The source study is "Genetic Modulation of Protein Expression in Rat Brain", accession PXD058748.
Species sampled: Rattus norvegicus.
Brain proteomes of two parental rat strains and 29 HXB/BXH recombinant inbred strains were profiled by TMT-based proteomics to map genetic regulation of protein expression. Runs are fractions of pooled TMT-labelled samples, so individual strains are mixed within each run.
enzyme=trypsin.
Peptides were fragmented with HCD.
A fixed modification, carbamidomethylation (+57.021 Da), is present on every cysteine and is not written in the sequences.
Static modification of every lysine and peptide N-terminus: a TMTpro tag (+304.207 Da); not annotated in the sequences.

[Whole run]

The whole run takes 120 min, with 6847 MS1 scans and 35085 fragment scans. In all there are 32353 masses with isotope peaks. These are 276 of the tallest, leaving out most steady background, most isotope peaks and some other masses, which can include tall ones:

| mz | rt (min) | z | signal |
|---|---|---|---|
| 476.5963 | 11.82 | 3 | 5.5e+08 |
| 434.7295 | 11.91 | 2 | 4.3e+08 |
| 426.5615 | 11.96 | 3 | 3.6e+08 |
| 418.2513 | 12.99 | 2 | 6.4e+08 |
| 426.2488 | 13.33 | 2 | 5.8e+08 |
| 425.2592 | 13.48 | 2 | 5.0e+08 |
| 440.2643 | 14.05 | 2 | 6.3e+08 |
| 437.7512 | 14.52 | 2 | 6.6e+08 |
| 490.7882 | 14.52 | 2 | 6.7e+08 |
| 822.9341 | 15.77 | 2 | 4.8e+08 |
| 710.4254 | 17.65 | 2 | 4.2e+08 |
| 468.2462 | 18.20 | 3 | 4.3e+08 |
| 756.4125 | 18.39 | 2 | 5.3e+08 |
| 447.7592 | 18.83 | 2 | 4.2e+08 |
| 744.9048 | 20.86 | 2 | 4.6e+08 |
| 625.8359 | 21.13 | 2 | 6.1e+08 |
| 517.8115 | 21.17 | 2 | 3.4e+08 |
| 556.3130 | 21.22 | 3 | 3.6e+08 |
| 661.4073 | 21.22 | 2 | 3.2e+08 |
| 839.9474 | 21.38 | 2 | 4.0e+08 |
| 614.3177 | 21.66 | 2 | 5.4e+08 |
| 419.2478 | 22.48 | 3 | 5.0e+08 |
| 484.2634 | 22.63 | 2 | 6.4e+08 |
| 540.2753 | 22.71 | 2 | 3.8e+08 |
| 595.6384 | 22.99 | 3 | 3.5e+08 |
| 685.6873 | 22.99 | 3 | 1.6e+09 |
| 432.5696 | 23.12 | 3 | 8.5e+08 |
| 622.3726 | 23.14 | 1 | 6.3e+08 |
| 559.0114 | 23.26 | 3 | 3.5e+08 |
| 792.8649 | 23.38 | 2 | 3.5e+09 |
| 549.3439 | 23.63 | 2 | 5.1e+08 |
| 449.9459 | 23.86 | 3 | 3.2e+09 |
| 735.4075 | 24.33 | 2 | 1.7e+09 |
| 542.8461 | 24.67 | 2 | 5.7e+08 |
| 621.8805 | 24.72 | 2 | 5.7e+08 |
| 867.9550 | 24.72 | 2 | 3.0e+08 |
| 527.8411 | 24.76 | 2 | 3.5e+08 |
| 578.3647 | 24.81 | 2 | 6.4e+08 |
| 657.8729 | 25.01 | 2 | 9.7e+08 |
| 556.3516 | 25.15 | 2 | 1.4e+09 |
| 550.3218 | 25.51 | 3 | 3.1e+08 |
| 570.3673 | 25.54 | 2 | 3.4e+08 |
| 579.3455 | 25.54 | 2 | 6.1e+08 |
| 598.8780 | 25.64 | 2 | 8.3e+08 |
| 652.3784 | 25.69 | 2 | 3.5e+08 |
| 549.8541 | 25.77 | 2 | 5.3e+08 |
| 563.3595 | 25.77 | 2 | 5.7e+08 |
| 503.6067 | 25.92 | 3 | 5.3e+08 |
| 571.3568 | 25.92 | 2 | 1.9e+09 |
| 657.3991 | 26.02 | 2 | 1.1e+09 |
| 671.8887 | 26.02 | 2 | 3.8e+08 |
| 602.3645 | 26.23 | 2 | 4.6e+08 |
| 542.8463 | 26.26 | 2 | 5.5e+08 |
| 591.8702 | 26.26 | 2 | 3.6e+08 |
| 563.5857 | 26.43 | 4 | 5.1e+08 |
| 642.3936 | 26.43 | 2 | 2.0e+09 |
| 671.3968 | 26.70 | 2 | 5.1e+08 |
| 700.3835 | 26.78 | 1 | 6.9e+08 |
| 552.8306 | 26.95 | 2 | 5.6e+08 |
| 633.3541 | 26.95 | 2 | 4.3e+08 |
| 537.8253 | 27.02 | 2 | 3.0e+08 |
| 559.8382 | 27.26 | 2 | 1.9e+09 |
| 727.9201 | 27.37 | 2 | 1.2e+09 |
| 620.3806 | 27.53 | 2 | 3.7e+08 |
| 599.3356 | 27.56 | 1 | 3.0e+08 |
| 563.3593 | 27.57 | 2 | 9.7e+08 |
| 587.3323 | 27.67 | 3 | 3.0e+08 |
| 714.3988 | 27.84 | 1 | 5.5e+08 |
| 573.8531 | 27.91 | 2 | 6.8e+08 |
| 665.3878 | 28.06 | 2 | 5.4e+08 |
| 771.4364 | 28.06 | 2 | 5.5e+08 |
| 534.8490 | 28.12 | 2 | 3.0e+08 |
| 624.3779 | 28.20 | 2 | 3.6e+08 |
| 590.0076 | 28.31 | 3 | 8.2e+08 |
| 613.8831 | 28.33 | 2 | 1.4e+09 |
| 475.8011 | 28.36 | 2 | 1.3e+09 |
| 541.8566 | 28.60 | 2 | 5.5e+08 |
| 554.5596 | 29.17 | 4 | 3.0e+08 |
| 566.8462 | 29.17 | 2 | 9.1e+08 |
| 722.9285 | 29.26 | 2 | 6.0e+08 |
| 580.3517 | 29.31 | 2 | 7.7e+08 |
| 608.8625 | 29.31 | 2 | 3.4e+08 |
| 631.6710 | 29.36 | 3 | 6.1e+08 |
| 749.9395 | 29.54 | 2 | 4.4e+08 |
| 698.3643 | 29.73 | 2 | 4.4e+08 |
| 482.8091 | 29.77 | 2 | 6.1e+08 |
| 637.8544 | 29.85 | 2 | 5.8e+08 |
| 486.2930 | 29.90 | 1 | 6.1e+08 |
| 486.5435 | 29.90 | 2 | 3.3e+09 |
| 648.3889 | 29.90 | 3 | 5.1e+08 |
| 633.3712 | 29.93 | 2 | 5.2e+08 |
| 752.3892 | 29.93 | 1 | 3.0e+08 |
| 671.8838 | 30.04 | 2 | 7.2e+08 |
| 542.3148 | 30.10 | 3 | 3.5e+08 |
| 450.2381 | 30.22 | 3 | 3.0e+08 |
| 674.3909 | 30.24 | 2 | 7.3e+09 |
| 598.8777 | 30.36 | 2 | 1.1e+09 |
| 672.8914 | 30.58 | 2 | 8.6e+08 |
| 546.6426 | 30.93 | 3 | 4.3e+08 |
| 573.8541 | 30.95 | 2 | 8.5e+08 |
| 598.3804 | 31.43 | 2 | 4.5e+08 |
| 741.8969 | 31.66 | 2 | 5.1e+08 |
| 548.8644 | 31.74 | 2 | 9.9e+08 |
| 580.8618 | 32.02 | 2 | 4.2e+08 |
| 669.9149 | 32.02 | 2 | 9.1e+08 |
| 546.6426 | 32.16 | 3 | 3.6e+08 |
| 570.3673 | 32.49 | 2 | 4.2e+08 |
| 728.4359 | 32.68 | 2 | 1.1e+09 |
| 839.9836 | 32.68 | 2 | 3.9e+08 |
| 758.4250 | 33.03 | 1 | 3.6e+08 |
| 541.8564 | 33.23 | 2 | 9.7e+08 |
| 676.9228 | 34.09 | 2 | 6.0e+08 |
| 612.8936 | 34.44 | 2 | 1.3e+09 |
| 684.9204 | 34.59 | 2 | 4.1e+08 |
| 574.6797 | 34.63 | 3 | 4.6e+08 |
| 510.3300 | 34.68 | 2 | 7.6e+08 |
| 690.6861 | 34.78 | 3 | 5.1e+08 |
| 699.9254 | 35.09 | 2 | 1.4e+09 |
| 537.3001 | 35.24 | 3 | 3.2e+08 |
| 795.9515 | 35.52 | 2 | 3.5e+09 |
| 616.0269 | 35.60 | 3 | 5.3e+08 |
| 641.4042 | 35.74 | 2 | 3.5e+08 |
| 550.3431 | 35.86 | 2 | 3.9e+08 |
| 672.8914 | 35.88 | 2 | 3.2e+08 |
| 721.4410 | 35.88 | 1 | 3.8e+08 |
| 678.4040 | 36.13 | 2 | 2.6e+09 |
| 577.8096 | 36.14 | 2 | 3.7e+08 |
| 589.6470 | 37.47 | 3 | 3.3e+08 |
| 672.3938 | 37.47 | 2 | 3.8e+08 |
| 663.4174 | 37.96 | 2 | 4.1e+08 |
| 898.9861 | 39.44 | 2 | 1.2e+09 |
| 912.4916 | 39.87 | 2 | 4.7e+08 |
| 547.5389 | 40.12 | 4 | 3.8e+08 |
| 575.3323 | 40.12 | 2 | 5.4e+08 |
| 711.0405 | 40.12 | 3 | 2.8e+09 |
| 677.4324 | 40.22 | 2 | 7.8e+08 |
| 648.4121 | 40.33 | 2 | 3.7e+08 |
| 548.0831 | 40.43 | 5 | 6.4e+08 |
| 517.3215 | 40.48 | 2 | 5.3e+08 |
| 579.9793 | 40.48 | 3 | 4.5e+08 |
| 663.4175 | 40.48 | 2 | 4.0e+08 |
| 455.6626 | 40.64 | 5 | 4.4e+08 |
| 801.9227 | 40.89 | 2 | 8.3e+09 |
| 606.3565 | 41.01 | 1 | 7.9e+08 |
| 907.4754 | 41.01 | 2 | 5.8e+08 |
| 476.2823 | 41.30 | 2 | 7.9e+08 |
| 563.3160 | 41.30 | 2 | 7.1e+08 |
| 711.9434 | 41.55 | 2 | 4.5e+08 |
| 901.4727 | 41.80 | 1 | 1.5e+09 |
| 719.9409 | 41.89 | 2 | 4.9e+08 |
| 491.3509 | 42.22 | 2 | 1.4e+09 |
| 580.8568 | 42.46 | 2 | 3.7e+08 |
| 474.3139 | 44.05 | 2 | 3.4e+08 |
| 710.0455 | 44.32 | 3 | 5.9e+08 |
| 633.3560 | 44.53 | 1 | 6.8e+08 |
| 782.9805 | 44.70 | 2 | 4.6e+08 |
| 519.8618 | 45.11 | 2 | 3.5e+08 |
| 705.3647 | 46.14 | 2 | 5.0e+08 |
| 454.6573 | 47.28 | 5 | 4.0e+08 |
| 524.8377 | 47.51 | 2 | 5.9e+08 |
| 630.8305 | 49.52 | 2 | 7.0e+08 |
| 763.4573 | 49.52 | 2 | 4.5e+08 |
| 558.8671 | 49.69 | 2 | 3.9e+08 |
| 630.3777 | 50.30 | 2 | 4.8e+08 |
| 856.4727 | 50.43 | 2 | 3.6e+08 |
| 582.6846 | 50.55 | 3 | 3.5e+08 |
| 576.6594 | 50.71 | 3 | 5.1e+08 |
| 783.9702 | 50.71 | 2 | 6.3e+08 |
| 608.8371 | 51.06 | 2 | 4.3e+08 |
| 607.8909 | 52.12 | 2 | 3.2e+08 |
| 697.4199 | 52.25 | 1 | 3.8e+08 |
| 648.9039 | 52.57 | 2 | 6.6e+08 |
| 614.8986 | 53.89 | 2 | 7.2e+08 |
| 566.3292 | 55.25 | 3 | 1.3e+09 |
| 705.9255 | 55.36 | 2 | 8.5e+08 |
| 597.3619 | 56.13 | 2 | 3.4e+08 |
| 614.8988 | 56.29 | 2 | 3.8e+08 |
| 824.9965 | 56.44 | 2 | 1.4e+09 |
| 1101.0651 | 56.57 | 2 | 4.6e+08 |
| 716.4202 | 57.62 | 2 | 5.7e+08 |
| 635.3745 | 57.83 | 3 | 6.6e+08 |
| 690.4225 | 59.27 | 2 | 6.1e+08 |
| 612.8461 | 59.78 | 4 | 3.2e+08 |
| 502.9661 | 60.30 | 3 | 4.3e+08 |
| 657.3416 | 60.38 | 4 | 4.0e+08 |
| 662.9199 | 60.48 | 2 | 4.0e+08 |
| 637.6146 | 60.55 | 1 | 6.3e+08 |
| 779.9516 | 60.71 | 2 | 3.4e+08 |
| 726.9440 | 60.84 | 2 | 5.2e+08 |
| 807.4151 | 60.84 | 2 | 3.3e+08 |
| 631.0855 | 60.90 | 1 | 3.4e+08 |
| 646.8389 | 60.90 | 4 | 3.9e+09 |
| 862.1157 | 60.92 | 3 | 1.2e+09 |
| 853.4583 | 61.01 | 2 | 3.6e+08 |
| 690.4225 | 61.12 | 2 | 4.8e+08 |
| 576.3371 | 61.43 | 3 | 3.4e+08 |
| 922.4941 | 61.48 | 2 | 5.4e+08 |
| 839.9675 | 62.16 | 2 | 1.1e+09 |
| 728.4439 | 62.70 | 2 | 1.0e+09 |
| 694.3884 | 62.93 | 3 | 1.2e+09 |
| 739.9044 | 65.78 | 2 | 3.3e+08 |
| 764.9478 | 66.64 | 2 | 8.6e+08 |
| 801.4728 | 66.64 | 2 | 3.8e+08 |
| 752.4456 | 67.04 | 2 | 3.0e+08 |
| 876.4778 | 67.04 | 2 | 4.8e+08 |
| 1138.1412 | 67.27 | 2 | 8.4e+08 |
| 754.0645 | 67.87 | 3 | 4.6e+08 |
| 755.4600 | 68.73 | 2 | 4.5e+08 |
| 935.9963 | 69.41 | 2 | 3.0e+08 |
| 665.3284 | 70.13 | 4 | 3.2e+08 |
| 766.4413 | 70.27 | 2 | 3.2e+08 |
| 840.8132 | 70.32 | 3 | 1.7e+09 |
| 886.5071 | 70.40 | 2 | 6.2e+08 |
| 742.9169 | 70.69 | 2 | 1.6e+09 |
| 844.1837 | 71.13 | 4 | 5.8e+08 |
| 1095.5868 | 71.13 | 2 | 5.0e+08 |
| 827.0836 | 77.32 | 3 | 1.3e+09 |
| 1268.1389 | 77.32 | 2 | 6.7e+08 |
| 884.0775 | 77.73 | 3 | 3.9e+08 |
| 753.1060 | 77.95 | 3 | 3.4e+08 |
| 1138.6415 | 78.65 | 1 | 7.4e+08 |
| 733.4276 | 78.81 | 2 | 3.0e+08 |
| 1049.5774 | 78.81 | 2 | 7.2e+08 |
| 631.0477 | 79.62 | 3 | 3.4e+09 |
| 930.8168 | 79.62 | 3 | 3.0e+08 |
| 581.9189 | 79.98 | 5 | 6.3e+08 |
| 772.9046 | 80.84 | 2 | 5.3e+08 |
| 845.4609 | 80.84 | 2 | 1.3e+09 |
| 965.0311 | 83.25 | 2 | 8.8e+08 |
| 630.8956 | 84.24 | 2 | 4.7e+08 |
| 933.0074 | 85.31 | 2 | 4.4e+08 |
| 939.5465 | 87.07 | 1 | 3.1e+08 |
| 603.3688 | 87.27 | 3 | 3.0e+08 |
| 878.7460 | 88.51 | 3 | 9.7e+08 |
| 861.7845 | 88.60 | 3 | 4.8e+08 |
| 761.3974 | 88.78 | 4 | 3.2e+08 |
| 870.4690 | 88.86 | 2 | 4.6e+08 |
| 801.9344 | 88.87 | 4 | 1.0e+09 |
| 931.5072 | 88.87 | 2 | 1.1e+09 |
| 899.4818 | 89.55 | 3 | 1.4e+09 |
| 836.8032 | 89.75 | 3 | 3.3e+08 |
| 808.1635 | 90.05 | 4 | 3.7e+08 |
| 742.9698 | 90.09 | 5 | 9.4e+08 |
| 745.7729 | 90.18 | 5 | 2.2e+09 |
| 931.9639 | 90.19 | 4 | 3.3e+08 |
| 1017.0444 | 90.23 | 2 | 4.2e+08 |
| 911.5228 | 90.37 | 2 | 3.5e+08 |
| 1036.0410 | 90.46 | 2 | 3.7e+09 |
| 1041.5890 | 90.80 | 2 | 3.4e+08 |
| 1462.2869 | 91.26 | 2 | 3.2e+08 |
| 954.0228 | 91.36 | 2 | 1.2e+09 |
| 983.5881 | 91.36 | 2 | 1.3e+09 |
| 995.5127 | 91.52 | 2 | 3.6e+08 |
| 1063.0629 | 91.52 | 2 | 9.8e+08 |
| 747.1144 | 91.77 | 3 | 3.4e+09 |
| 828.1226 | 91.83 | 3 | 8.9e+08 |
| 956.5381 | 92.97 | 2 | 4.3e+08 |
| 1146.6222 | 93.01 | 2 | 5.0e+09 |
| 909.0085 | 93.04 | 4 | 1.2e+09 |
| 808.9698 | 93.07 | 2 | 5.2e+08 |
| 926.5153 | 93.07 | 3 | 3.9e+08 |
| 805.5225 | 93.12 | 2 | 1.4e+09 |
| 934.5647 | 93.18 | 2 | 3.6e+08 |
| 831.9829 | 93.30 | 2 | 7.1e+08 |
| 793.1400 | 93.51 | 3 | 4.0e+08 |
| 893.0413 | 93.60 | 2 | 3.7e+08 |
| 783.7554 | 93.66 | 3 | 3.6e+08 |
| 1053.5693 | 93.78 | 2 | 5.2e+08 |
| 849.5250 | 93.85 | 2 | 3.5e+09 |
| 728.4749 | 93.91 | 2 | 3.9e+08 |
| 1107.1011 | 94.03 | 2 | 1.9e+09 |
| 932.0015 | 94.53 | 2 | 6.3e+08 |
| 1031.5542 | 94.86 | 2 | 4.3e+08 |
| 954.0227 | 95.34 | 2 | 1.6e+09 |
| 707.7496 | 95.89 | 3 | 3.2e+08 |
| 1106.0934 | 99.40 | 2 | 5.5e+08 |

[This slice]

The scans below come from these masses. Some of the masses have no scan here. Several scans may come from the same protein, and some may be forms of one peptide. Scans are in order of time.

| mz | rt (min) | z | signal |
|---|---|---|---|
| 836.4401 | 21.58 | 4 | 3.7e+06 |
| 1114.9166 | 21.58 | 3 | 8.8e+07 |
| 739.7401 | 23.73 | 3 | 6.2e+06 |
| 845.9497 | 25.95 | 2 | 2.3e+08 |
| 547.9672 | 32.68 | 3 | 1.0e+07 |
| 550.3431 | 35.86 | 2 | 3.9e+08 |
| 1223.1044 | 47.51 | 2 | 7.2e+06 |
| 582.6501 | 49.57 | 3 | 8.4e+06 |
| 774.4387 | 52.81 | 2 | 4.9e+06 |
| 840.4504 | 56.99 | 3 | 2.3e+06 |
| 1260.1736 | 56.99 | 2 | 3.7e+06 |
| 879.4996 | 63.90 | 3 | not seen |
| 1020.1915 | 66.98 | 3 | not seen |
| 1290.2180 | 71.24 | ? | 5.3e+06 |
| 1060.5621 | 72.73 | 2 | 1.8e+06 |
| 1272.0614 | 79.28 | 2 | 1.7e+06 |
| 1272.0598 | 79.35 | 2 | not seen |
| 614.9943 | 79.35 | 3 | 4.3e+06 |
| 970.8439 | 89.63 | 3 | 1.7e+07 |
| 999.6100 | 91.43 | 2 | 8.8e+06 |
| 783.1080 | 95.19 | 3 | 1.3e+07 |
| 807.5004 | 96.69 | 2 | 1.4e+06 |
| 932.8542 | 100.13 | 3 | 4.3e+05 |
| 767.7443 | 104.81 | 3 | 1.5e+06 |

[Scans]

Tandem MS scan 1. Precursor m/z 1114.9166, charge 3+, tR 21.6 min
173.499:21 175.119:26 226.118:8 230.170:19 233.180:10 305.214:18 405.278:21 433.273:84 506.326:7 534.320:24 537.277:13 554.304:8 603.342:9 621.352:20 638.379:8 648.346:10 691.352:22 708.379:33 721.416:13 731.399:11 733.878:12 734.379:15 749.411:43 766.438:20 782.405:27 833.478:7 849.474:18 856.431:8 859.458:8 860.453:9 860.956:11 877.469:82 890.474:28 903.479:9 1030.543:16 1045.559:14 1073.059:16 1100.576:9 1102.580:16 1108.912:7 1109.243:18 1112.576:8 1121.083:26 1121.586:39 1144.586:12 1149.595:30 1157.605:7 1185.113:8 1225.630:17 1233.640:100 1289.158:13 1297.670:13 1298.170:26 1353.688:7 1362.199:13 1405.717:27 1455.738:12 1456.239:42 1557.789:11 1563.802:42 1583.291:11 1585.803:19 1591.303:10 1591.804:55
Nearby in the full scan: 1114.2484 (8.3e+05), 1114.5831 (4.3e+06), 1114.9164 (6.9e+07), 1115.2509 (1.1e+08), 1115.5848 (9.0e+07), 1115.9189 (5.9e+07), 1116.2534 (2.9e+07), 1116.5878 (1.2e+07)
Proposed sequence: QTSQQPAGPPAQQRPPPQGGPPQPGPGPQR
Match confidence: high, 99%
Not ruled out: -
Source protein: Synapsin-1 (Syn1, P09951)
Ion assignments:
y1 175.119
QP internal 226.118
whole tag 305.214
a1 405.278
b1 433.273
a2 506.326
b2 534.320
y5-NH3 537.277
y5 554.304
b3-H2O 603.342
b3 621.352
y7-NH3 691.352
y7 708.379
a4 721.416
b4-H2O 731.399
y15++ 733.878
y15++ 13C 734.379
b4 749.411
y16++ 782.405
a5 849.474
b5-H2O 859.458
y17++ 860.453
y17++ 13C 860.956
b5 877.469
b14++ 890.474
y10 1030.543
b7 1045.559
b8 1102.580
p-H2O+++ 1108.912
p-NH3+++ 1109.243
y22-NH3++ 1112.576
y22++ 1121.083
y22++ 13C 1121.586
y12 1144.586
y23++ 1149.595
y24++ 1185.113
y25++ 1233.640
y26-NH3++ 1289.158
y26++ 1297.670
y26++ 13C 1298.170
y29++ 1455.738
y29++ 13C 1456.239
y16 1563.802

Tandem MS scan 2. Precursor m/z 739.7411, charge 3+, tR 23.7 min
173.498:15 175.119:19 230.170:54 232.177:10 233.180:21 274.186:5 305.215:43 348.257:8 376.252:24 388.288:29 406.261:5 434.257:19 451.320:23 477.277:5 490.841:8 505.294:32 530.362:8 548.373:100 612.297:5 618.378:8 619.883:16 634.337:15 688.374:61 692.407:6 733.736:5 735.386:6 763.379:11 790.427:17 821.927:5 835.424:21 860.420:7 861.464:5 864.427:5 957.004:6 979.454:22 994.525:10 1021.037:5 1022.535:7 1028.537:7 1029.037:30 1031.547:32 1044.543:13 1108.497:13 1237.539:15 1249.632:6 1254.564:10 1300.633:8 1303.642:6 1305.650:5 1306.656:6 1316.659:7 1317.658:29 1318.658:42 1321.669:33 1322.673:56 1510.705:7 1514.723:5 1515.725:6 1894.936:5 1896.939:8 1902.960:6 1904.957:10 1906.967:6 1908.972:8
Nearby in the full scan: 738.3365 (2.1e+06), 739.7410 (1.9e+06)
Proposed sequence: AEEETDEEKPK
Match confidence: high, 99%
Not ruled out: -
Source protein: Ubiquitin carboxyl-terminal hydrolase 25 (Usp25, A0A8I5ZPF8)
Ion assignments:
whole tag 305.215
a1 348.257
b1 376.252
y1 451.320
y3++ 490.841
b2 505.294
y2-H2O 530.362
y2 548.373
y5++ 619.883
b3 634.337
p-H2O+++ 733.736
a4 735.386
b4 763.379
b9++ 835.424
b5 864.427
b6 979.454
b7 1108.497
b8 1237.539

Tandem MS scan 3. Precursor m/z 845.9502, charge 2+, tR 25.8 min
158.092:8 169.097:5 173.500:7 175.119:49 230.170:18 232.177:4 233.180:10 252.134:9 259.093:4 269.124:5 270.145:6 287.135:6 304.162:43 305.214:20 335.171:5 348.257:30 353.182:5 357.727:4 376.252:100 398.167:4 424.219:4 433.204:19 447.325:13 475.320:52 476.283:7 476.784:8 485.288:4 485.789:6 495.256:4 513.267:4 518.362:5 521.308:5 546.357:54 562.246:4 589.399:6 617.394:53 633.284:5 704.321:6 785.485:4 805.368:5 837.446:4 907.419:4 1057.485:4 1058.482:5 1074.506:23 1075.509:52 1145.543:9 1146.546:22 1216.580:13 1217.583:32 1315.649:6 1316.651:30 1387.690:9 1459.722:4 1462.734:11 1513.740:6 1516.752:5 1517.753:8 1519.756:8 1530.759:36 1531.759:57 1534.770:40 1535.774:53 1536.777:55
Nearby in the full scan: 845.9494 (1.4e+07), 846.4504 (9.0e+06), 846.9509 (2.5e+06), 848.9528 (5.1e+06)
Proposed sequence: AVAAPATTAAEEER
Match confidence: high, 99%
Not ruled out: -
Source protein: Large neutral amino acids transporter small subunit 1 (Slc7a5, Q63016)
Ion assignments:
y1-NH3 158.092
AP internal 169.097
y1 175.119
PAT-H2O internal 252.134
EE internal 259.093
PAT internal 270.145
y2-NH3 287.135
y2 304.162
whole tag 305.214
a1 348.257
b1 376.252
y3 433.204
a2 447.325
b2 475.320
PATTAA internal 513.267
a3 518.362
b3 546.357
y4 562.246
a4 589.399
b4 617.394
y5 633.284
y6 704.321
b6 785.485
y7 805.368
y10-NH3 1057.485
y10-NH3 13C 1058.482
y10 1074.506
y11 1145.543
y12 1216.580
y13 1315.649

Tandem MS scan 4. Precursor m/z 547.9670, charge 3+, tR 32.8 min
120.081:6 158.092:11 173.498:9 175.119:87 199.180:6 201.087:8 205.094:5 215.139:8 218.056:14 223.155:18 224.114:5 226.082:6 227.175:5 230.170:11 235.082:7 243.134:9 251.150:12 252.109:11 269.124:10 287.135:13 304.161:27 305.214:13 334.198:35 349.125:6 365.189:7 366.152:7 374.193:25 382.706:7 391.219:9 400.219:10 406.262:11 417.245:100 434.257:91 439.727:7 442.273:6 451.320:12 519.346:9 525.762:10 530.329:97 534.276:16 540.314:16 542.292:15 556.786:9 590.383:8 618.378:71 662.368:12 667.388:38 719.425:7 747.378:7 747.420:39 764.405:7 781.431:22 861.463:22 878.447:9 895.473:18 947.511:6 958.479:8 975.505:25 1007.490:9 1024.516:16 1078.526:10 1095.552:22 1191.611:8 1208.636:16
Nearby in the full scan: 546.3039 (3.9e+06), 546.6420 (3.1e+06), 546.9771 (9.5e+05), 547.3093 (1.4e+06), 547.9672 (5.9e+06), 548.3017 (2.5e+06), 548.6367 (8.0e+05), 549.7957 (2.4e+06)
Proposed sequence: ELAENNHILER
Match confidence: high, 99%
Not ruled out: -
Source protein: Serine/threonine-protein kinase TBK1 (Tbk1, D4A7D3)
Ion assignments:
y1-NH3 158.092
y1 175.119
IL-CO internal 199.180
AE internal 201.087
LE-CO internal 215.139
HI-CO internal 223.155
NH-CO internal 224.114
IL internal 227.175
LE internal 243.134
HI internal 251.150
NH internal 252.109
y2-NH3 287.135
y2 304.161
whole tag 305.214
y5++ 334.198
NNH internal 366.152
y6-NH3++ 382.706
y6++ 391.219
y3-NH3 400.219
a1 406.262
y3 417.245
b1 434.257
y7-NH3++ 439.727
a2 519.346
y4 530.329
p-NH3+++ 542.292
b7++ 556.786
a3 590.383
b3 618.378
y5 667.388
a4 719.425
b4 747.420
y6-NH3 764.405
y6 781.431
b5 861.463
y7-NH3 878.447
y7 895.473
a6 947.511
b6-NH3 958.479
b6 975.505
y8-NH3 1007.490
y8 1024.516
y9-NH3 1078.526
y9 1095.552
y10-NH3 1191.611
y10 1208.636

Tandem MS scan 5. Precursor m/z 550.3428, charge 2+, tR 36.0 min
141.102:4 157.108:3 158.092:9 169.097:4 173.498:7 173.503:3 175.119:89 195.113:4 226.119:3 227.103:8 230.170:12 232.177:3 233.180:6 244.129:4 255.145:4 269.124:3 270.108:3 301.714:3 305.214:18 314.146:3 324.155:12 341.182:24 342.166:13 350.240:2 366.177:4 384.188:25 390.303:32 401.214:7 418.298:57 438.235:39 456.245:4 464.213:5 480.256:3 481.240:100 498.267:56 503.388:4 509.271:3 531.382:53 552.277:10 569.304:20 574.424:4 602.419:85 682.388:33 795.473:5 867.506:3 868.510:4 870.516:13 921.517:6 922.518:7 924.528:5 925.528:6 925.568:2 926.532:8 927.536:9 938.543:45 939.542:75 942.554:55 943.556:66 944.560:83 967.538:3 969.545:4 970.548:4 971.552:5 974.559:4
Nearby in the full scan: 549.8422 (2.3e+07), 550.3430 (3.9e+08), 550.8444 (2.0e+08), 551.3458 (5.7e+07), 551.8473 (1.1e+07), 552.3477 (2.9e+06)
Proposed sequence: IIAPPER
Match confidence: high, 98%
Not ruled out: -
Source protein: Actin, cytoplasmic 2 (Actg1, P63259) (or a close relative)
Ion assignments:
AP-CO internal 141.102
y1-H2O 157.108
y1-NH3 158.092
AP internal 169.097
y1 175.119
PP internal 195.113
PE internal 227.103
whole tag 305.214
PPE internal 324.155
y3-NH3 384.188
a1 390.303
y3 401.214
b1 418.298
y4-H2O 480.256
y4-NH3 481.240
y4 498.267
a2 503.388
b2 531.382
y5-NH3 552.277
y5 569.304
a3 574.424
b3 602.419
y6 682.388
b6 925.568

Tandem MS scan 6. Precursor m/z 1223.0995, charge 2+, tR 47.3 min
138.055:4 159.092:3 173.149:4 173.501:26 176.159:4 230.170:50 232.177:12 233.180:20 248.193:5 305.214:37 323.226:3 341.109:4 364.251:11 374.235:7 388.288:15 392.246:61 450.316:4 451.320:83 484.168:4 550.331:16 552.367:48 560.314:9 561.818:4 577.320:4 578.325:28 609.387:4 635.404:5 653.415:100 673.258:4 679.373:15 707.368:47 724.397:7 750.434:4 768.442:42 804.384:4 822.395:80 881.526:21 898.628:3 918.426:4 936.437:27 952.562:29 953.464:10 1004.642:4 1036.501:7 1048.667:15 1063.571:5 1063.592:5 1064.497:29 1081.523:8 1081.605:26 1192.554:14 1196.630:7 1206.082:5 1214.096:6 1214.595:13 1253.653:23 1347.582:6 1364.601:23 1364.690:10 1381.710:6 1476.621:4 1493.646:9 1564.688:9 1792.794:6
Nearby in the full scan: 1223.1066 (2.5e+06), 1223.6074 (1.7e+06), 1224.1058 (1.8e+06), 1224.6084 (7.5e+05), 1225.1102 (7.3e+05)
Proposed sequence: SWEDNQQGDEALDTTK
Match confidence: high, 99%
Not ruled out: -
Source protein: SPARC/osteonectin, cwcv and kazal like domains proteoglycan 2 (Spock2, A0ABK0M3A9)
Ion assignments:
imm W 159.092
whole tag 305.214
a1 364.251
b1 392.246
y1 451.320
a2 550.331
y2 552.367
b2-H2O 560.314
b2 578.325
y3-H2O 635.404
y3 653.415
a3 679.373
b3 707.368
y4-H2O 750.434
y4 768.442
b4-H2O 804.384
b4 822.395
y5 881.526
b5-H2O 918.426
b5 936.437
y6 952.562
a6 1036.501
y7-H2O 1063.592
b6 1064.497
y7 1081.605
b7 1192.554
y8 1196.630
p-H2O++ 1214.096
p-NH3++ 1214.595
y9 1253.653
b9-NH3 1347.582
b9 1364.601
y10-NH3 1364.690
y10 1381.710
b10-NH3 1476.621
b10 1493.646
b11 1564.688
b13 1792.794

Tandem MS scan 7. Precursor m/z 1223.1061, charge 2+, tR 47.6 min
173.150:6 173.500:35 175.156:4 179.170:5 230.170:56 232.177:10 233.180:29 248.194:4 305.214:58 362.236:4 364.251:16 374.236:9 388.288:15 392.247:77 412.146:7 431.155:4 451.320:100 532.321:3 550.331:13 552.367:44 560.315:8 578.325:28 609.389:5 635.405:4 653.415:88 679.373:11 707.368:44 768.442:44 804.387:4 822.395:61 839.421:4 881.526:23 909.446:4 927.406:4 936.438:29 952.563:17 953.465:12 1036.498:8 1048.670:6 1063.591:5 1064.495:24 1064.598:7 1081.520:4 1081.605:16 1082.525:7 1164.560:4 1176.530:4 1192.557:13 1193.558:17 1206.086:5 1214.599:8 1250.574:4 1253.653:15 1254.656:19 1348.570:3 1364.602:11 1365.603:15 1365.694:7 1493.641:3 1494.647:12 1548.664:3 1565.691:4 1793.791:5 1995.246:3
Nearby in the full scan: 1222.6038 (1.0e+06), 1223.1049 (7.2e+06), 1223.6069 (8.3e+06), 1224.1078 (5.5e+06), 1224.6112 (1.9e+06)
Same precursor as scan 6 and at about the same time. The peaks in common include that scan's y1, y2, y3, y4, y5, y6, y7 and y9.
Proposed sequence: SWEDNQQGDEALDTTK
Match confidence: high, 99%
Not ruled out: -
Source protein: SPARC/osteonectin, cwcv and kazal like domains proteoglycan 2 (Spock2, A0ABK0M3A9)
Ion assignments:
whole tag 305.214
a1 364.251
b1 392.247
WED internal 431.155
y1 451.320
a2 550.331
y2 552.367
b2-H2O 560.315
b2 578.325
y3-H2O 635.405
y3 653.415
a3 679.373
b3 707.368
y4 768.442
b4-H2O 804.387
b4 822.395
y5 881.526
b5 936.438
y6 952.563
a6 1036.498
y7-H2O 1063.591
b6 1064.495
y7 1081.605
a7 1164.560
b7 1192.557
b7 13C 1193.558
p-NH3++ 1214.599
y9 1253.653
y9 13C 1254.656
b9 1364.602
b9 13C 1365.603
b10 1493.641

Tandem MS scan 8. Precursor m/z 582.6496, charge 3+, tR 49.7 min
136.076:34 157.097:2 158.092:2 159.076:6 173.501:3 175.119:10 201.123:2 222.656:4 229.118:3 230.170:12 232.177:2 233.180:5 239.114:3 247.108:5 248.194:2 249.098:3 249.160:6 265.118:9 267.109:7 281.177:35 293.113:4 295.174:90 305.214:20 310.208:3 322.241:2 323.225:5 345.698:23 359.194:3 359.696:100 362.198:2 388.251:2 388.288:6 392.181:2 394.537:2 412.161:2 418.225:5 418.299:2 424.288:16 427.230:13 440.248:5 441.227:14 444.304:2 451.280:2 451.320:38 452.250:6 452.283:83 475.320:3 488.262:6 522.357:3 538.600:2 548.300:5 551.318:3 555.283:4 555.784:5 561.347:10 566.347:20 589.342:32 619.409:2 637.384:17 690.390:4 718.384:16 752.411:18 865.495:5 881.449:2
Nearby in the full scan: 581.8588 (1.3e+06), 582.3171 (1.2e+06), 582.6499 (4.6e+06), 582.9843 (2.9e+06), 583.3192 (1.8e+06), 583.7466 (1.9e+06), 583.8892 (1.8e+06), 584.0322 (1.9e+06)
Proposed sequence: FHEYLDADK
Match confidence: high, 99%
Not ruled out: -
Source protein: tRNA-dihydrouridine(47) synthase [NAD(P)(+)]-like (Dus3l, Q3KRC5)
Ion assignments:
imm Y 136.076
LD-CO internal 201.123
LD internal 229.118
HE-CO internal 239.114
HE-H2O internal 249.098
EY-CO internal 265.118
HE internal 267.109
EY internal 293.113
b2++ 295.174
whole tag 305.214
b3++ 359.696
YLD internal 392.181
a1 424.288
b4++ 441.227
y1 451.320
b1 452.283
b6++ 555.283
b6++ 13C 555.784
a2 561.347
y2 566.347
b2 589.342
y3 637.384
a3 690.390
b3 718.384
y4 752.411
y5 865.495
b4 881.449

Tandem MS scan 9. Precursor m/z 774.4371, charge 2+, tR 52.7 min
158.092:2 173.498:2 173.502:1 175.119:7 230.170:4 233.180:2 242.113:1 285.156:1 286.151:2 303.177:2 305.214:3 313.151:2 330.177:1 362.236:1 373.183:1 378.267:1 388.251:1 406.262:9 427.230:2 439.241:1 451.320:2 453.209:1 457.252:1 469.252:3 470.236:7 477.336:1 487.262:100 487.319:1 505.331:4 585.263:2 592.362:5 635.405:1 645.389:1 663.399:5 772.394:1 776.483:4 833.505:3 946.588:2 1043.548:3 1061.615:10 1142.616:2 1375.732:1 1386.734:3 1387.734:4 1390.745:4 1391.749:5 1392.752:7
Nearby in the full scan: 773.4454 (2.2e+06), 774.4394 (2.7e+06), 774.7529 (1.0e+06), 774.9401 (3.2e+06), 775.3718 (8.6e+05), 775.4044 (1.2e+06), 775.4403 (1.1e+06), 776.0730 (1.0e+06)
Proposed sequence: TVSALGLDPSGAR
Match confidence: high, 99%
Not ruled out: -
Source protein: WD repeat-containing protein 70 (Wdr70, Q5EB92)
Ion assignments:
y1-NH3 158.092
y1 175.119
PSG internal 242.113
y3-NH3 286.151
y3 303.177
whole tag 305.214
PSGA internal 313.151
y4-NH3 373.183
a1 378.267
b1 406.262
y5-H2O 469.252
y5-NH3 470.236
a2 477.336
y5 487.262
b2-H2O 487.319
b2 505.331
y6-NH3 585.263
b3 592.362
a4 635.405
b4-H2O 645.389
b4 663.399
y8 772.394
b5 776.483
b6 833.505
b7 946.588
y11 1043.548
b8 1061.615
y12 1142.616

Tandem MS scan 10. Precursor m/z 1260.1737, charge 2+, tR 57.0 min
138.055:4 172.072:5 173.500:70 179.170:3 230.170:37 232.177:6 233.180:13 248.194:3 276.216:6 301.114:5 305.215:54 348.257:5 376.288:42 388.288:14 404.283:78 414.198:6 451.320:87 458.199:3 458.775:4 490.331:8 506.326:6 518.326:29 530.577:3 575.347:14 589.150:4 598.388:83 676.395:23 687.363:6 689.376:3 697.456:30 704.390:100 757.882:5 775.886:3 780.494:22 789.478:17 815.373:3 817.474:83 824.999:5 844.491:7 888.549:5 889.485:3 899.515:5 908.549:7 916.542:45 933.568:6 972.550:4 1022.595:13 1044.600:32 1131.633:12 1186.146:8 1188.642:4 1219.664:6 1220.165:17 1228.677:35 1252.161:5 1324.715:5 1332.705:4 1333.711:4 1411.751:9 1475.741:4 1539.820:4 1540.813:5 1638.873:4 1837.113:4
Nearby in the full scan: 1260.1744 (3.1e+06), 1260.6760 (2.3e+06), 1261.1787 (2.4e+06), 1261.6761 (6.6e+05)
Proposed sequence: VNGEIVQSSNTNQM(ox)VFK
Match confidence: high, 99%
Not ruled out: -
Source protein: Oxaloacetate tautomerase Fahd2a, mitochondrial (Fahd2a, B2RYW9)
Ion assignments:
NG internal 172.072
NGE internal 301.114
whole tag 305.215
a1 376.288
b1 404.283
NGEI internal 414.198
y1 451.320
NTNQ internal 458.199
a2 490.331
b2 518.326
b3 575.347
y2 598.388
a4 676.395
b4-NH3 687.363
y3 697.456
b4 704.390
y4-CH4SO 780.494
a5 789.478
b5 817.474
y4 844.491
a6 888.549
b6-NH3 899.515
y5-CH4SO 908.549
b6 916.542
y5 972.550
y6-CH4SO 1022.595
b7 1044.600
b8 1131.633
y9-CH4SO 1324.715
b10 1332.705
b10 13C 1333.711
y10-CH4SO 1411.751
y10 1475.741
y12-CH4SO 1638.873

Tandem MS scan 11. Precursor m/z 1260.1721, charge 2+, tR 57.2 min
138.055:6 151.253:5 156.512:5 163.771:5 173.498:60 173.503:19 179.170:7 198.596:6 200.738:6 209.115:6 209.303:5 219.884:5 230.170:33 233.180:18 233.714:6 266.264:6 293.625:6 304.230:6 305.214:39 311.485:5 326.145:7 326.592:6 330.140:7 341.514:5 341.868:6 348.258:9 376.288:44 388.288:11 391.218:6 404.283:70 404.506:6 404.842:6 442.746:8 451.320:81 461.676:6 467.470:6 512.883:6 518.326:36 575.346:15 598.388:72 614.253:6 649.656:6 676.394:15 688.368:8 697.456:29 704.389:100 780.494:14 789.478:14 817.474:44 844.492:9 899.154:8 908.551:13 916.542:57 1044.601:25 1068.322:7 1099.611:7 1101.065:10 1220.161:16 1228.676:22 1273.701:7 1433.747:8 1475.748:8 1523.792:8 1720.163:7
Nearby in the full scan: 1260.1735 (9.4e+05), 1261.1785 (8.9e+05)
The same precursor as scan 10 and at about the same time. Recurring here: that scan's b5, b6, b7, y1, y2, y3, y4 and y10.
Proposed sequence: VNGEIVQSSNTNQM(ox)VFK
Match confidence: high, 99%
Not ruled out: -
Source protein: Oxaloacetate tautomerase Fahd2a, mitochondrial (Fahd2a, B2RYW9)
Ion assignments:
whole tag 305.214
NTN internal 330.140
a1 376.288
b1 404.283
y1 451.320
b2 518.326
b3 575.346
y2 598.388
a4 676.394
y3 697.456
b4 704.389
y4-CH4SO 780.494
a5 789.478
b5 817.474
y4 844.492
y5-CH4SO 908.551
b6 916.542
b7 1044.601
b11 1433.747
y10 1475.748

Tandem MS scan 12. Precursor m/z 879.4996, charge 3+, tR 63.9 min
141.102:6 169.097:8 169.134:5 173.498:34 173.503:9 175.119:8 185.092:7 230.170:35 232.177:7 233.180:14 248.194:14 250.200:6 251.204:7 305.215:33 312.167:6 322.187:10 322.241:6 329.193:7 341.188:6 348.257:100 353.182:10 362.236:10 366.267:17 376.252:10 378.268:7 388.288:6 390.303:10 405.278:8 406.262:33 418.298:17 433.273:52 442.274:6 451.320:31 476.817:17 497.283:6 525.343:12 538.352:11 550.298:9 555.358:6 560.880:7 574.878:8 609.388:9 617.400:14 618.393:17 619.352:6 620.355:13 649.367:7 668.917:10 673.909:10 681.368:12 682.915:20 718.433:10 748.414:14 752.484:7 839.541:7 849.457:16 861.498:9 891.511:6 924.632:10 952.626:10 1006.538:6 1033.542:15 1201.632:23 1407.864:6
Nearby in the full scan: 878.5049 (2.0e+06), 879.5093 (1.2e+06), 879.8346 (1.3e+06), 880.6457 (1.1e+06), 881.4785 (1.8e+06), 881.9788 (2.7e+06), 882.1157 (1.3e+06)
Proposed sequence: RPLPALPVSEAPAPSPAPSPAPGR
Match confidence: high, 99%
Not ruled out: -
Source protein: Embryonal Fyn-associated substrate (Efs, B1WBZ1)
Ion assignments:
y1 175.119
whole tag 305.215
y3-NH3 312.167
y3 329.193
y7++ 341.188
PAPS internal 353.182
b6++ 476.817
y5 497.283
b7++ 525.343
b8++ 574.878
b9-H2O++ 609.388
b9++ 618.393
b10-H2O++ 673.909
y7 681.368
b10++ 682.915
b11++ 718.433
b5 839.541
y9 849.457
a6 924.632
b6 952.626
y11 1033.542
y13 1201.632

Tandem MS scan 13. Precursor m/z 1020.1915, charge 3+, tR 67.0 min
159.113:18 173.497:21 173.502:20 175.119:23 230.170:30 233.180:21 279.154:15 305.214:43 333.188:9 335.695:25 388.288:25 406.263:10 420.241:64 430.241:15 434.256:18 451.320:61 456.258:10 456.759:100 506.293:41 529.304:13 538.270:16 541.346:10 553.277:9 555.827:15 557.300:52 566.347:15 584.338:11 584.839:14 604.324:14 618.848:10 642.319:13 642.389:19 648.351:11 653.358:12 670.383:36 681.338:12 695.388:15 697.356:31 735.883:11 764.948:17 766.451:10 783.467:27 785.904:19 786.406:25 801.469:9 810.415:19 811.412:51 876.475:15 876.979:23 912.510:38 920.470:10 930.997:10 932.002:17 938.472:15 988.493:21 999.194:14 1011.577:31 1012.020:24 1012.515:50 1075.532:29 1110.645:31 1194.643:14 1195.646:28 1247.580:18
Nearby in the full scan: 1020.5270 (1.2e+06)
Proposed sequence: DHIIEVVGSSM(ox)PLIGDHQDEDK
Match confidence: high, 99%
Not ruled out: -
Source protein: Synapsin-1 (Syn1, P09951)
Ion assignments:
b2++ 279.154
whole tag 305.214
b3++ 335.695
b1 420.241
y1 451.320
b5++ 456.759
b6++ 506.293
a2 529.304
y6++ 538.270
b7++ 555.827
b2 557.300
y2 566.347
b8++ 584.338
b8++ 13C 584.839
b9-H2O++ 618.848
a3 642.389
b3 670.383
y3 695.388
b11-H2O++ 735.883
b4 783.467
y11++ 785.904
y11++ 13C 786.406
y4 810.415
b5 912.510
y5-H2O 920.470
y5 938.472
b6 1011.577
y6 1075.532
b7 1110.645
y8 1247.580

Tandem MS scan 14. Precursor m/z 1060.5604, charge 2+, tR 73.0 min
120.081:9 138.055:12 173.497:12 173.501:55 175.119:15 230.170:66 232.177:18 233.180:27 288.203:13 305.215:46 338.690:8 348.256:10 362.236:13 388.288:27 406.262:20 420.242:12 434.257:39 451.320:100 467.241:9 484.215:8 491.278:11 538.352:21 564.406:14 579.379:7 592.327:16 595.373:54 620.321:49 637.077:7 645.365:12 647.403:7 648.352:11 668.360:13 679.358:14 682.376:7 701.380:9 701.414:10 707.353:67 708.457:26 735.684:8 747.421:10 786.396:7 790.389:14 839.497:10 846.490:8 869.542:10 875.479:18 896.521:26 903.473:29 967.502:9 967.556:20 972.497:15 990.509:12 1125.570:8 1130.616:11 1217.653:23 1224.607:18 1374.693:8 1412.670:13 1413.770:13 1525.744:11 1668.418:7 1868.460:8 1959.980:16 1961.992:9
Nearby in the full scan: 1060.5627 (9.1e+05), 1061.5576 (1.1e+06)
Proposed sequence: EGESPVSYAGMLGSK
Match confidence: high, 99%
Not ruled out: -
Source protein: Similar to 5730420B22Rik protein (Predicted) (Txndc16, A6KDZ1)
Ion assignments:
whole tag 305.215
a1 406.262
b1 434.257
y1 451.320
b2 491.278
y2 538.352
a3 592.327
y3 595.373
b3 620.321
a4 679.358
b4 707.353
y4 708.457
b5-H2O 786.396
y5 839.497
a6 875.479
y6 896.521
b6 903.473
y7 967.556
b7-H2O 972.497
b7 990.509
y8 1130.616
y9 1217.653
b9 1224.607
b11 1412.670
y11 1413.770
b12 1525.744

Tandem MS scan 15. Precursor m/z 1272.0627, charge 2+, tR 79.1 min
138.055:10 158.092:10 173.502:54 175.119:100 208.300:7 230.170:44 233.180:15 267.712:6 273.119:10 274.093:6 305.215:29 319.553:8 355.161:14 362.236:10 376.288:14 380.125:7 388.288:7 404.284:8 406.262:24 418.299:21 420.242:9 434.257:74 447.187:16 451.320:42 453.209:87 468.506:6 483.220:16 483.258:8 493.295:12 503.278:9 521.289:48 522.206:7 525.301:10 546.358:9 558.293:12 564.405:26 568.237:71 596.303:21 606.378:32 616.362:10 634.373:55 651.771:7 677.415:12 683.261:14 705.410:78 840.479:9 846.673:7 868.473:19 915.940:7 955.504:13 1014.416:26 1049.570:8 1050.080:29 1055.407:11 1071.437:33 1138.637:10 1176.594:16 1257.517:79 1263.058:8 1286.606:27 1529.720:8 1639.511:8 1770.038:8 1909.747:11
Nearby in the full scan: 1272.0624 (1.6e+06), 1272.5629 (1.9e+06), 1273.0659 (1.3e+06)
Proposed sequence: ESLAYSESDWGPSFDDYDR
Match confidence: high, 99%
Not ruled out: -
Source protein: Serine/threonine-protein kinase PAK 5 (Pak5, D4A280)
Ion assignments:
y1-NH3 158.092
y1 175.119
y2-NH3 273.119
whole tag 305.215
a1 406.262
b1 434.257
PSFD internal 447.187
y3 453.209
a2 493.295
b2-H2O 503.278
b2 521.289
y4 568.237
a3 606.378
b3-H2O 616.362
b3 634.373
a4 677.415
y5 683.261
b4 705.410
a5 840.479
b5 868.473
b6 955.504
y8 1014.416
y9 1071.437
y10 1257.517
p-H2O++ 1263.058
b9 1286.606
b11 1529.720
y16 1909.747

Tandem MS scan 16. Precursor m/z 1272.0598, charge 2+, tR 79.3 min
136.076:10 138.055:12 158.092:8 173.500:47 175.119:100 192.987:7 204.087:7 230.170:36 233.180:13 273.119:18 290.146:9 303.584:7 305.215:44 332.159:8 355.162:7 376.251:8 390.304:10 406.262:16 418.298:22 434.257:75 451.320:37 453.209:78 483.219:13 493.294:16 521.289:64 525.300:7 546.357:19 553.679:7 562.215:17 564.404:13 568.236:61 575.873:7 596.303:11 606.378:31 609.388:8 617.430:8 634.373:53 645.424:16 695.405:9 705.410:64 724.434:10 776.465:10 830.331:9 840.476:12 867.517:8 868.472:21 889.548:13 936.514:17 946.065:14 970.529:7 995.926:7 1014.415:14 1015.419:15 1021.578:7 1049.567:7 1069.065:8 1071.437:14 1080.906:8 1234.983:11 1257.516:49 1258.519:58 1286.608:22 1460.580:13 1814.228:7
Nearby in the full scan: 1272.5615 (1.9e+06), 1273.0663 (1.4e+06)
The same precursor as scan 15 and at about the same time. Recurring here: that scan's b5, b9, y1, y3, y4, y8, y9 and y10.
Proposed sequence: ESLAYSESDWGPSFDDYDR
Match confidence: high, 99%
Not ruled out: -
Source protein: Serine/threonine-protein kinase PAK 5 (Pak5, D4A280)
Ion assignments:
imm Y 136.076
y1-NH3 158.092
y1 175.119
y2-NH3 273.119
y2 290.146
whole tag 305.215
PSF internal 332.159
a1 406.262
b1 434.257
y3 453.209
a2 493.294
b2 521.289
PSFDD internal 562.215
y4 568.236
a3 606.378
b3 634.373
b4 705.410
y6 830.331
a5 840.476
b5 868.472
y8 1014.415
y8 13C 1015.419
y9 1071.437
y10 1257.516
y10 13C 1258.519
b9 1286.608

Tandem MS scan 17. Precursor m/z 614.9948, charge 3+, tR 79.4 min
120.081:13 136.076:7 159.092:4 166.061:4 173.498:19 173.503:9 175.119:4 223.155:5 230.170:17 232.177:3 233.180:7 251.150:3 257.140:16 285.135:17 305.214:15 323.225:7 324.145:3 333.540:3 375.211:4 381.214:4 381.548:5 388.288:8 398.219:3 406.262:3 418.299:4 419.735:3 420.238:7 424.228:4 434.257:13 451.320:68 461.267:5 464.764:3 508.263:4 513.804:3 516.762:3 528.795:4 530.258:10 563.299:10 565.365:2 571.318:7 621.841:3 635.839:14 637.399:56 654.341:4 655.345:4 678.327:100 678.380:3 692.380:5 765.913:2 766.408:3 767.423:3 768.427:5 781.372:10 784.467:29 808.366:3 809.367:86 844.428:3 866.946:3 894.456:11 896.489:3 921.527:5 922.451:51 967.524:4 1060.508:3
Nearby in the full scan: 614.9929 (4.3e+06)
Proposed sequence: EEDMIHFWK
Match confidence: high, 99%
Not ruled out: -
Source protein: NMDA receptor synaptonuclear signaling and neuronal migration factor (Nsmf, Q9EPI6)
Ion assignments:
imm F 120.081
imm W 159.092
IH-CO internal 223.155
IH internal 251.150
HF-CO internal 257.140
HF internal 285.135
whole tag 305.214
IHF internal 398.219
a1 406.262
b1 434.257
y1 451.320
y4++ 461.267
b6++ 530.258
b2 563.299
y2 637.399
b3 678.327
a4 781.372
y3 784.467
b4 809.367
a5 894.456
y4 921.527
b5 922.451

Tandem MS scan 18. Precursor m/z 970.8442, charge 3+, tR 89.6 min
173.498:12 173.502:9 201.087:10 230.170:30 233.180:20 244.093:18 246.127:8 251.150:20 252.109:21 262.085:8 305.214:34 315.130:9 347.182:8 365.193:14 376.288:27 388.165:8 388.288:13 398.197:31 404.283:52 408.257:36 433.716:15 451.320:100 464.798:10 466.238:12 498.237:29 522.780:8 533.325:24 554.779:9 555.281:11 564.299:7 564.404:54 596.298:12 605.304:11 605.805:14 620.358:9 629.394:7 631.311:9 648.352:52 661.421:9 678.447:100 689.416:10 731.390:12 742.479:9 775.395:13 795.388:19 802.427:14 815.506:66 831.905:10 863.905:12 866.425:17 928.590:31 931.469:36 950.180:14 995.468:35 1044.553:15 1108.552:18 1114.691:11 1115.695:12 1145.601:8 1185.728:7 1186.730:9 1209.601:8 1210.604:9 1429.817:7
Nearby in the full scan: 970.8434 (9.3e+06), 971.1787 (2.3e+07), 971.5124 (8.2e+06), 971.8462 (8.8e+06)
Proposed sequence: VEDM(ox)AELTCLNEASVLHNLK
Match confidence: high, 99%
Not ruled out: -
Source protein: Myosin-10 (Myh10, Q9JLT0) (or a close relative)
Ion assignments:
AE internal 201.087
NE internal 244.093
LH internal 251.150
HN internal 252.109
TC internal 262.085
whole tag 305.214
NEA internal 315.130
LHN internal 365.193
a1 376.288
CLN internal 388.165
b1 404.283
y4++ 408.257
y1 451.320
y5++ 464.798
b2 533.325
y2 564.404
a3 620.358
b3 648.352
y3-NH3 661.421
y3 678.447
b4-CH4SO 731.390
b4 795.388
b5-CH4SO 802.427
y4 815.506
b5 866.425
y5 928.590
b6-CH4SO 931.469
b6 995.468
b7-CH4SO 1044.553
b7 1108.552
y7 1114.691
y7 13C 1115.695
b8-CH4SO 1145.601
y8 1185.728
y8 13C 1186.730
b8 1209.601
b8 13C 1210.604

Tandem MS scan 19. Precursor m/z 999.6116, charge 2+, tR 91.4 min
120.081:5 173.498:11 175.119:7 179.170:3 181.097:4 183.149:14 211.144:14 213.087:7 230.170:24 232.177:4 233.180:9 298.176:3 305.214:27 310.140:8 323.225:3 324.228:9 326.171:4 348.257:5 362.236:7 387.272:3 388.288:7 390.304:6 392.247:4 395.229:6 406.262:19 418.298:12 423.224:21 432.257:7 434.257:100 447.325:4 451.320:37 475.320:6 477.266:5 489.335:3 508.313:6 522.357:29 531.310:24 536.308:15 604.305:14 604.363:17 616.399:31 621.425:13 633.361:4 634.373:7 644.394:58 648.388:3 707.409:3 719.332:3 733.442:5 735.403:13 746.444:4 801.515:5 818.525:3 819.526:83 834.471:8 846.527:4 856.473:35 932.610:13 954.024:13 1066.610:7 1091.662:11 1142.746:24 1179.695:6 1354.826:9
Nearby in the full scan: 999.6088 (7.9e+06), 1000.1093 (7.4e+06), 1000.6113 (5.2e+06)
Proposed sequence: EPIPDPLLPTVAK
Match confidence: high, 99%
Not ruled out: -
Source protein: Protein RIC1 homolog (Ric1, A0ABK0L4L7)
Ion assignments:
PI-CO internal 183.149
PI internal 211.144
PD internal 213.087
PTV internal 298.176
whole tag 305.214
PDP internal 310.140
PLL internal 324.228
IPD internal 326.171
a1 406.262
PIPD internal 423.224
b1 434.257
y1 451.320
y2 522.357
b2 531.310
PDPLL internal 536.308
a3 616.399
y3 621.425
PIPDPL internal 633.361
b3 644.394
y5-H2O 801.515
y5 819.526
b5 856.473
y6 932.610
b7 1066.610
y8 1142.746
b8 1179.695
y10 1354.826

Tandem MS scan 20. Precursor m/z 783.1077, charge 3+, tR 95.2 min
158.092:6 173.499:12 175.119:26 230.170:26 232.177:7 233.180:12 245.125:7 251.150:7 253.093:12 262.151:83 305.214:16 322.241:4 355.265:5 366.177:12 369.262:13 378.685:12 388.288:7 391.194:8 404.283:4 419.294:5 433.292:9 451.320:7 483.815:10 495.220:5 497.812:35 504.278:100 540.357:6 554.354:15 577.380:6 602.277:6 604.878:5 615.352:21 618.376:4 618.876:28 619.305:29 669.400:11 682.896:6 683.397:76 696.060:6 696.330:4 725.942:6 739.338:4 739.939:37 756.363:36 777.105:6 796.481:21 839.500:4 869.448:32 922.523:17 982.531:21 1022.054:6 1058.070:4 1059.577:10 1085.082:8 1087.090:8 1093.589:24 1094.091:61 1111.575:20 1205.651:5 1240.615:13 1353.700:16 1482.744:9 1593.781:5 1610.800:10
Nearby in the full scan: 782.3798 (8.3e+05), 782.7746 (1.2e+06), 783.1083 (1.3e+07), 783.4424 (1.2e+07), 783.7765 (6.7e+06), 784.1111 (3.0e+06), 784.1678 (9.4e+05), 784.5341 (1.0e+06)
Proposed sequence: KQELEEILHDLESR
Match confidence: high, 99%
Not ruled out: -
Source protein: Myosin-10 (Myh10, Q9JLT0)
Ion assignments:
y1-NH3 158.092
y1 175.119
y2-NH3 245.125
LH internal 251.150
HD internal 253.093
y2 262.151
whole tag 305.214
LHD internal 366.177
b1++ 369.262
y6++ 378.685
y3 391.194
b2++ 433.292
HDLE internal 495.220
b3++ 497.812
y4 504.278
b4++ 554.354
y5-NH3 602.277
b5++ 618.876
y5 619.305
b6++ 683.397
y6-NH3 739.338
b7++ 739.939
y6 756.363
p-H2O+++ 777.105
b8++ 796.481
y7 869.448
b10++ 922.523
y8 982.531
y9 1111.575
y10 1240.615
y11 1353.700
y12 1482.744
y13-NH3 1593.781
y13 1610.800

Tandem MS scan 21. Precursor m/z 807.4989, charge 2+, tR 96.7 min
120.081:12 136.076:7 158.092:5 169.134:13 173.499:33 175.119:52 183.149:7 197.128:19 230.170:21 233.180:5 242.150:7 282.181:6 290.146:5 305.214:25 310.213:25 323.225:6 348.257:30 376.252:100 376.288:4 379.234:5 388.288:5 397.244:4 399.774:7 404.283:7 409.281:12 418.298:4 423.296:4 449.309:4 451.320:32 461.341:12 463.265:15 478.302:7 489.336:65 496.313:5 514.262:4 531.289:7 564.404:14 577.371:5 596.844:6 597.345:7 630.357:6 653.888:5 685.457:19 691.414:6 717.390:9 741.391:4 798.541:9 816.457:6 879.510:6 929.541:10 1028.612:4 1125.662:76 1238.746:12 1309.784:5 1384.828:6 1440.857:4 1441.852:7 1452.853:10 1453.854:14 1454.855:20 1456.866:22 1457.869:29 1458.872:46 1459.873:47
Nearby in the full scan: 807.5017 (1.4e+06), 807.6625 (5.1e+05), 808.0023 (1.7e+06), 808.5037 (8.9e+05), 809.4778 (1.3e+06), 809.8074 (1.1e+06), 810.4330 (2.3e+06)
Proposed sequence: AIPVLVSVLQDR
Match confidence: high, 99%
Not ruled out: -
Source protein: Deoxyhypusine hydroxylase (Dohh, Q5PPJ4)
Ion assignments:
y1-NH3 158.092
PV-CO internal 169.134
y1 175.119
PV internal 197.128
LQ internal 242.150
y2 290.146
whole tag 305.214
IPV internal 310.213
a1 348.257
b1 376.252
PVLV internal 409.281
IPVL internal 423.296
a2 461.341
b2 489.336
PVLVS internal 496.313
y4-NH3 514.262
y4 531.289
y5 630.357
b4 685.457
y6 717.390
b5 798.541
y7 816.457
y8 929.541
y9 1028.612
y10 1125.662
y11 1238.746

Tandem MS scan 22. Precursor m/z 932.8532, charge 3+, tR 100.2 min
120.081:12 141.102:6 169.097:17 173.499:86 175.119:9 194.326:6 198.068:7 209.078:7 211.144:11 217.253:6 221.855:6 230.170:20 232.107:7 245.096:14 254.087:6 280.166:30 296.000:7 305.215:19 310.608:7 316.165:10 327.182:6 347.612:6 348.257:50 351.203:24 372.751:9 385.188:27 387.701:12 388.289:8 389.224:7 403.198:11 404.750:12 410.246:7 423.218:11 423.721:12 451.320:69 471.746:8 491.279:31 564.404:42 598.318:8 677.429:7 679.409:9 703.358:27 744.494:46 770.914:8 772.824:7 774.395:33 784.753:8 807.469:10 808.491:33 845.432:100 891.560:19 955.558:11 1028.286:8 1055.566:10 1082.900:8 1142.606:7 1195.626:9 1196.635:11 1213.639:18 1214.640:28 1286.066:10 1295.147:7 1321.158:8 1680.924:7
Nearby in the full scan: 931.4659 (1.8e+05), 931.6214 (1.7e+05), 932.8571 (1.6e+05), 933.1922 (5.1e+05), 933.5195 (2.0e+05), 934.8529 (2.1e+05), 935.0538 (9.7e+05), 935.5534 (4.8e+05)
Proposed sequence: GEPDAAPLSAPAFSLIFPM(ox)LK
Match confidence: high, 99%
Not ruled out: -
Source protein: Stalled ribosome sensor GCN1 (Gcn1, F1LRI5)
Ion assignments:
imm F 120.081
whole tag 305.215
PAF internal 316.165
y4-CH4SO++ 372.751
PAFS internal 403.198
y4++ 404.750
y1 451.320
b2 491.279
y2 564.404
b4 703.358
y4-CH4SO 744.494
b5 774.395
y4 808.491
b6 845.432
y5-CH4SO 891.560
y5 955.558
b8 1055.566
b9 1142.606
b10-H2O 1195.626
b10-H2O 13C 1196.635
b10 1213.639

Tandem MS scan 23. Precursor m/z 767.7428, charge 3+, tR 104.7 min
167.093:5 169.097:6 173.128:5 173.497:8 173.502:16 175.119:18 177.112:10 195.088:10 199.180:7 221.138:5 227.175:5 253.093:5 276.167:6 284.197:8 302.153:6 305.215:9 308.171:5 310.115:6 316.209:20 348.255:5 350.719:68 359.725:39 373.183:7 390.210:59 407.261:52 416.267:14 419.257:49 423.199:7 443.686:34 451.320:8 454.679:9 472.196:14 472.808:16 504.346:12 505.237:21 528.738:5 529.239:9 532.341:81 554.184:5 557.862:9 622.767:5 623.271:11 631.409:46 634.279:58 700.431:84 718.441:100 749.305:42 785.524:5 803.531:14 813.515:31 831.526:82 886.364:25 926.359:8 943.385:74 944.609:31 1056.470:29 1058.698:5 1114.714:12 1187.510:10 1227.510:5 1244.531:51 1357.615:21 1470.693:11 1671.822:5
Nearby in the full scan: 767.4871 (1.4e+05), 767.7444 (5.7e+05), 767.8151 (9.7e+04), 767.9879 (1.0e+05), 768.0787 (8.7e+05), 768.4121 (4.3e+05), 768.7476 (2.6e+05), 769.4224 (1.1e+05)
Proposed sequence: NIVSLLLGMLGHDEDNTR
Match confidence: high, 99%
Not ruled out: -
Source protein: Stalled ribosome sensor GCN1 (Gcn1, F1LRI5)
Ion assignments:
GH-CO internal 167.093
y1 175.119
GH internal 195.088
LL-CO internal 199.180
LL internal 227.175
HD internal 253.093
y2 276.167
LLG internal 284.197
LGM internal 302.153
whole tag 305.215
LGH internal 308.171
GHD internal 310.115
y3-NH3 373.183
y3 390.210
b1 419.257
LGHD internal 423.199
y7++ 443.686
y8++ 472.196
a2 504.346
y4 505.237
y9++ 528.738
b2 532.341
y11++ 622.767
b3 631.409
y5 634.279
b4-H2O 700.431
b4 718.441
y6 749.305
a5 803.531
b5-H2O 813.515
b5 831.526
y7 886.364
y8-NH3 926.359
y8 943.385
b6 944.609
y9 1056.470
b8 1114.714
y10 1187.510
y11-NH3 1227.510
y11 1244.531
y12 1357.615
y13 1470.693

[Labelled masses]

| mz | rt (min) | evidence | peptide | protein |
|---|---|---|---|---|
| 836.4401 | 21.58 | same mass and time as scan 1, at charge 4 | QTSQQPAGPPAQQRPPPQGGPPQPGPGPQR | Syn1 |
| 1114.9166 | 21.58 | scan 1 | QTSQQPAGPPAQQRPPPQGGPPQPGPGPQR | Syn1 |
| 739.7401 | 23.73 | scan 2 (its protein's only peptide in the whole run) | AEEETDEEKPK | Usp25 (rests on one peptide) |
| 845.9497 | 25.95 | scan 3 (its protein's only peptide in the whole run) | AVAAPATTAAEEER | Slc7a5 (rests on one peptide) |
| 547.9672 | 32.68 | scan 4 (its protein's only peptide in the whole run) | ELAENNHILER | Tbk1 (rests on one peptide) |
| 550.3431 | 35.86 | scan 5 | IIAPPER | Actg1 (or a close relative) |
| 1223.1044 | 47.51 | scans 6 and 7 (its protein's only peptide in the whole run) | SWEDNQQGDEALDTTK | Spock2 (rests on one peptide) |
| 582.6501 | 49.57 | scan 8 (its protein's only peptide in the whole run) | FHEYLDADK | Dus3l (rests on one peptide) |
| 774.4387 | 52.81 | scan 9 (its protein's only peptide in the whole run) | TVSALGLDPSGAR | Wdr70 (rests on one peptide) |
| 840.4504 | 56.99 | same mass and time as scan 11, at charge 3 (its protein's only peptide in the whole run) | VNGEIVQSSNTNQM(ox)VFK | Fahd2a (rests on one peptide) |
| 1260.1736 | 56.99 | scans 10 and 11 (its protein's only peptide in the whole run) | VNGEIVQSSNTNQM(ox)VFK | Fahd2a (rests on one peptide) |
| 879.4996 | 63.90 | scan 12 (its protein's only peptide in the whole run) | RPLPALPVSEAPAPSPAPSPAPGR | Efs (rests on one peptide) |
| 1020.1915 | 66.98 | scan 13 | DHIIEVVGSSM(ox)PLIGDHQDEDK | Syn1 |
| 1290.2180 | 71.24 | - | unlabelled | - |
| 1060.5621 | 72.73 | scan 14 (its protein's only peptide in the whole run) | EGESPVSYAGMLGSK | Txndc16 (rests on one peptide) |
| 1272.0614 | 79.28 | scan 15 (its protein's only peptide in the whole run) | ESLAYSESDWGPSFDDYDR | Pak5 (rests on one peptide) |
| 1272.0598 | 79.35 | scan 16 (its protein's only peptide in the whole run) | ESLAYSESDWGPSFDDYDR | Pak5 (rests on one peptide) |
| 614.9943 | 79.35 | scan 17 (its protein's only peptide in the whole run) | EEDMIHFWK | Nsmf (rests on one peptide) |
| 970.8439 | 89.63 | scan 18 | VEDM(ox)AELTCLNEASVLHNLK | Myh10 (or a close relative) |
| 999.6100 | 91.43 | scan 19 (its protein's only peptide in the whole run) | EPIPDPLLPTVAK | Ric1 (rests on one peptide) |
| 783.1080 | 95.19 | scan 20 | KQELEEILHDLESR | Myh10 |
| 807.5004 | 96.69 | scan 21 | AIPVLVSVLQDR | Dohh |
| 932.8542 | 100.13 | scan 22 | GEPDAAPLSAPAFSLIFPM(ox)LK | Gcn1 |
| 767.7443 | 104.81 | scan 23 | NIVSLLLGMLGHDEDNTR | Gcn1 |

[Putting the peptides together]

- Scans 1 and 13: 2 peptides of Synapsin-1 (Syn1, P09951). These scans cover residues 382-403 and 445-474 of its 704 residues.
- Scans 18 and 20: 2 peptides of Myosin-10 (Myh10, Q9JLT0). These scans cover residues 87-106 and 917-930 of its 1976 residues. 1 of the peptides could also come from a close relative.
- Scans 22 and 23: 2 peptides of Stalled ribosome sensor GCN1 (Gcn1, F1LRI5). These scans cover residues 966-986 and 2426-2443 of its 2671 residues.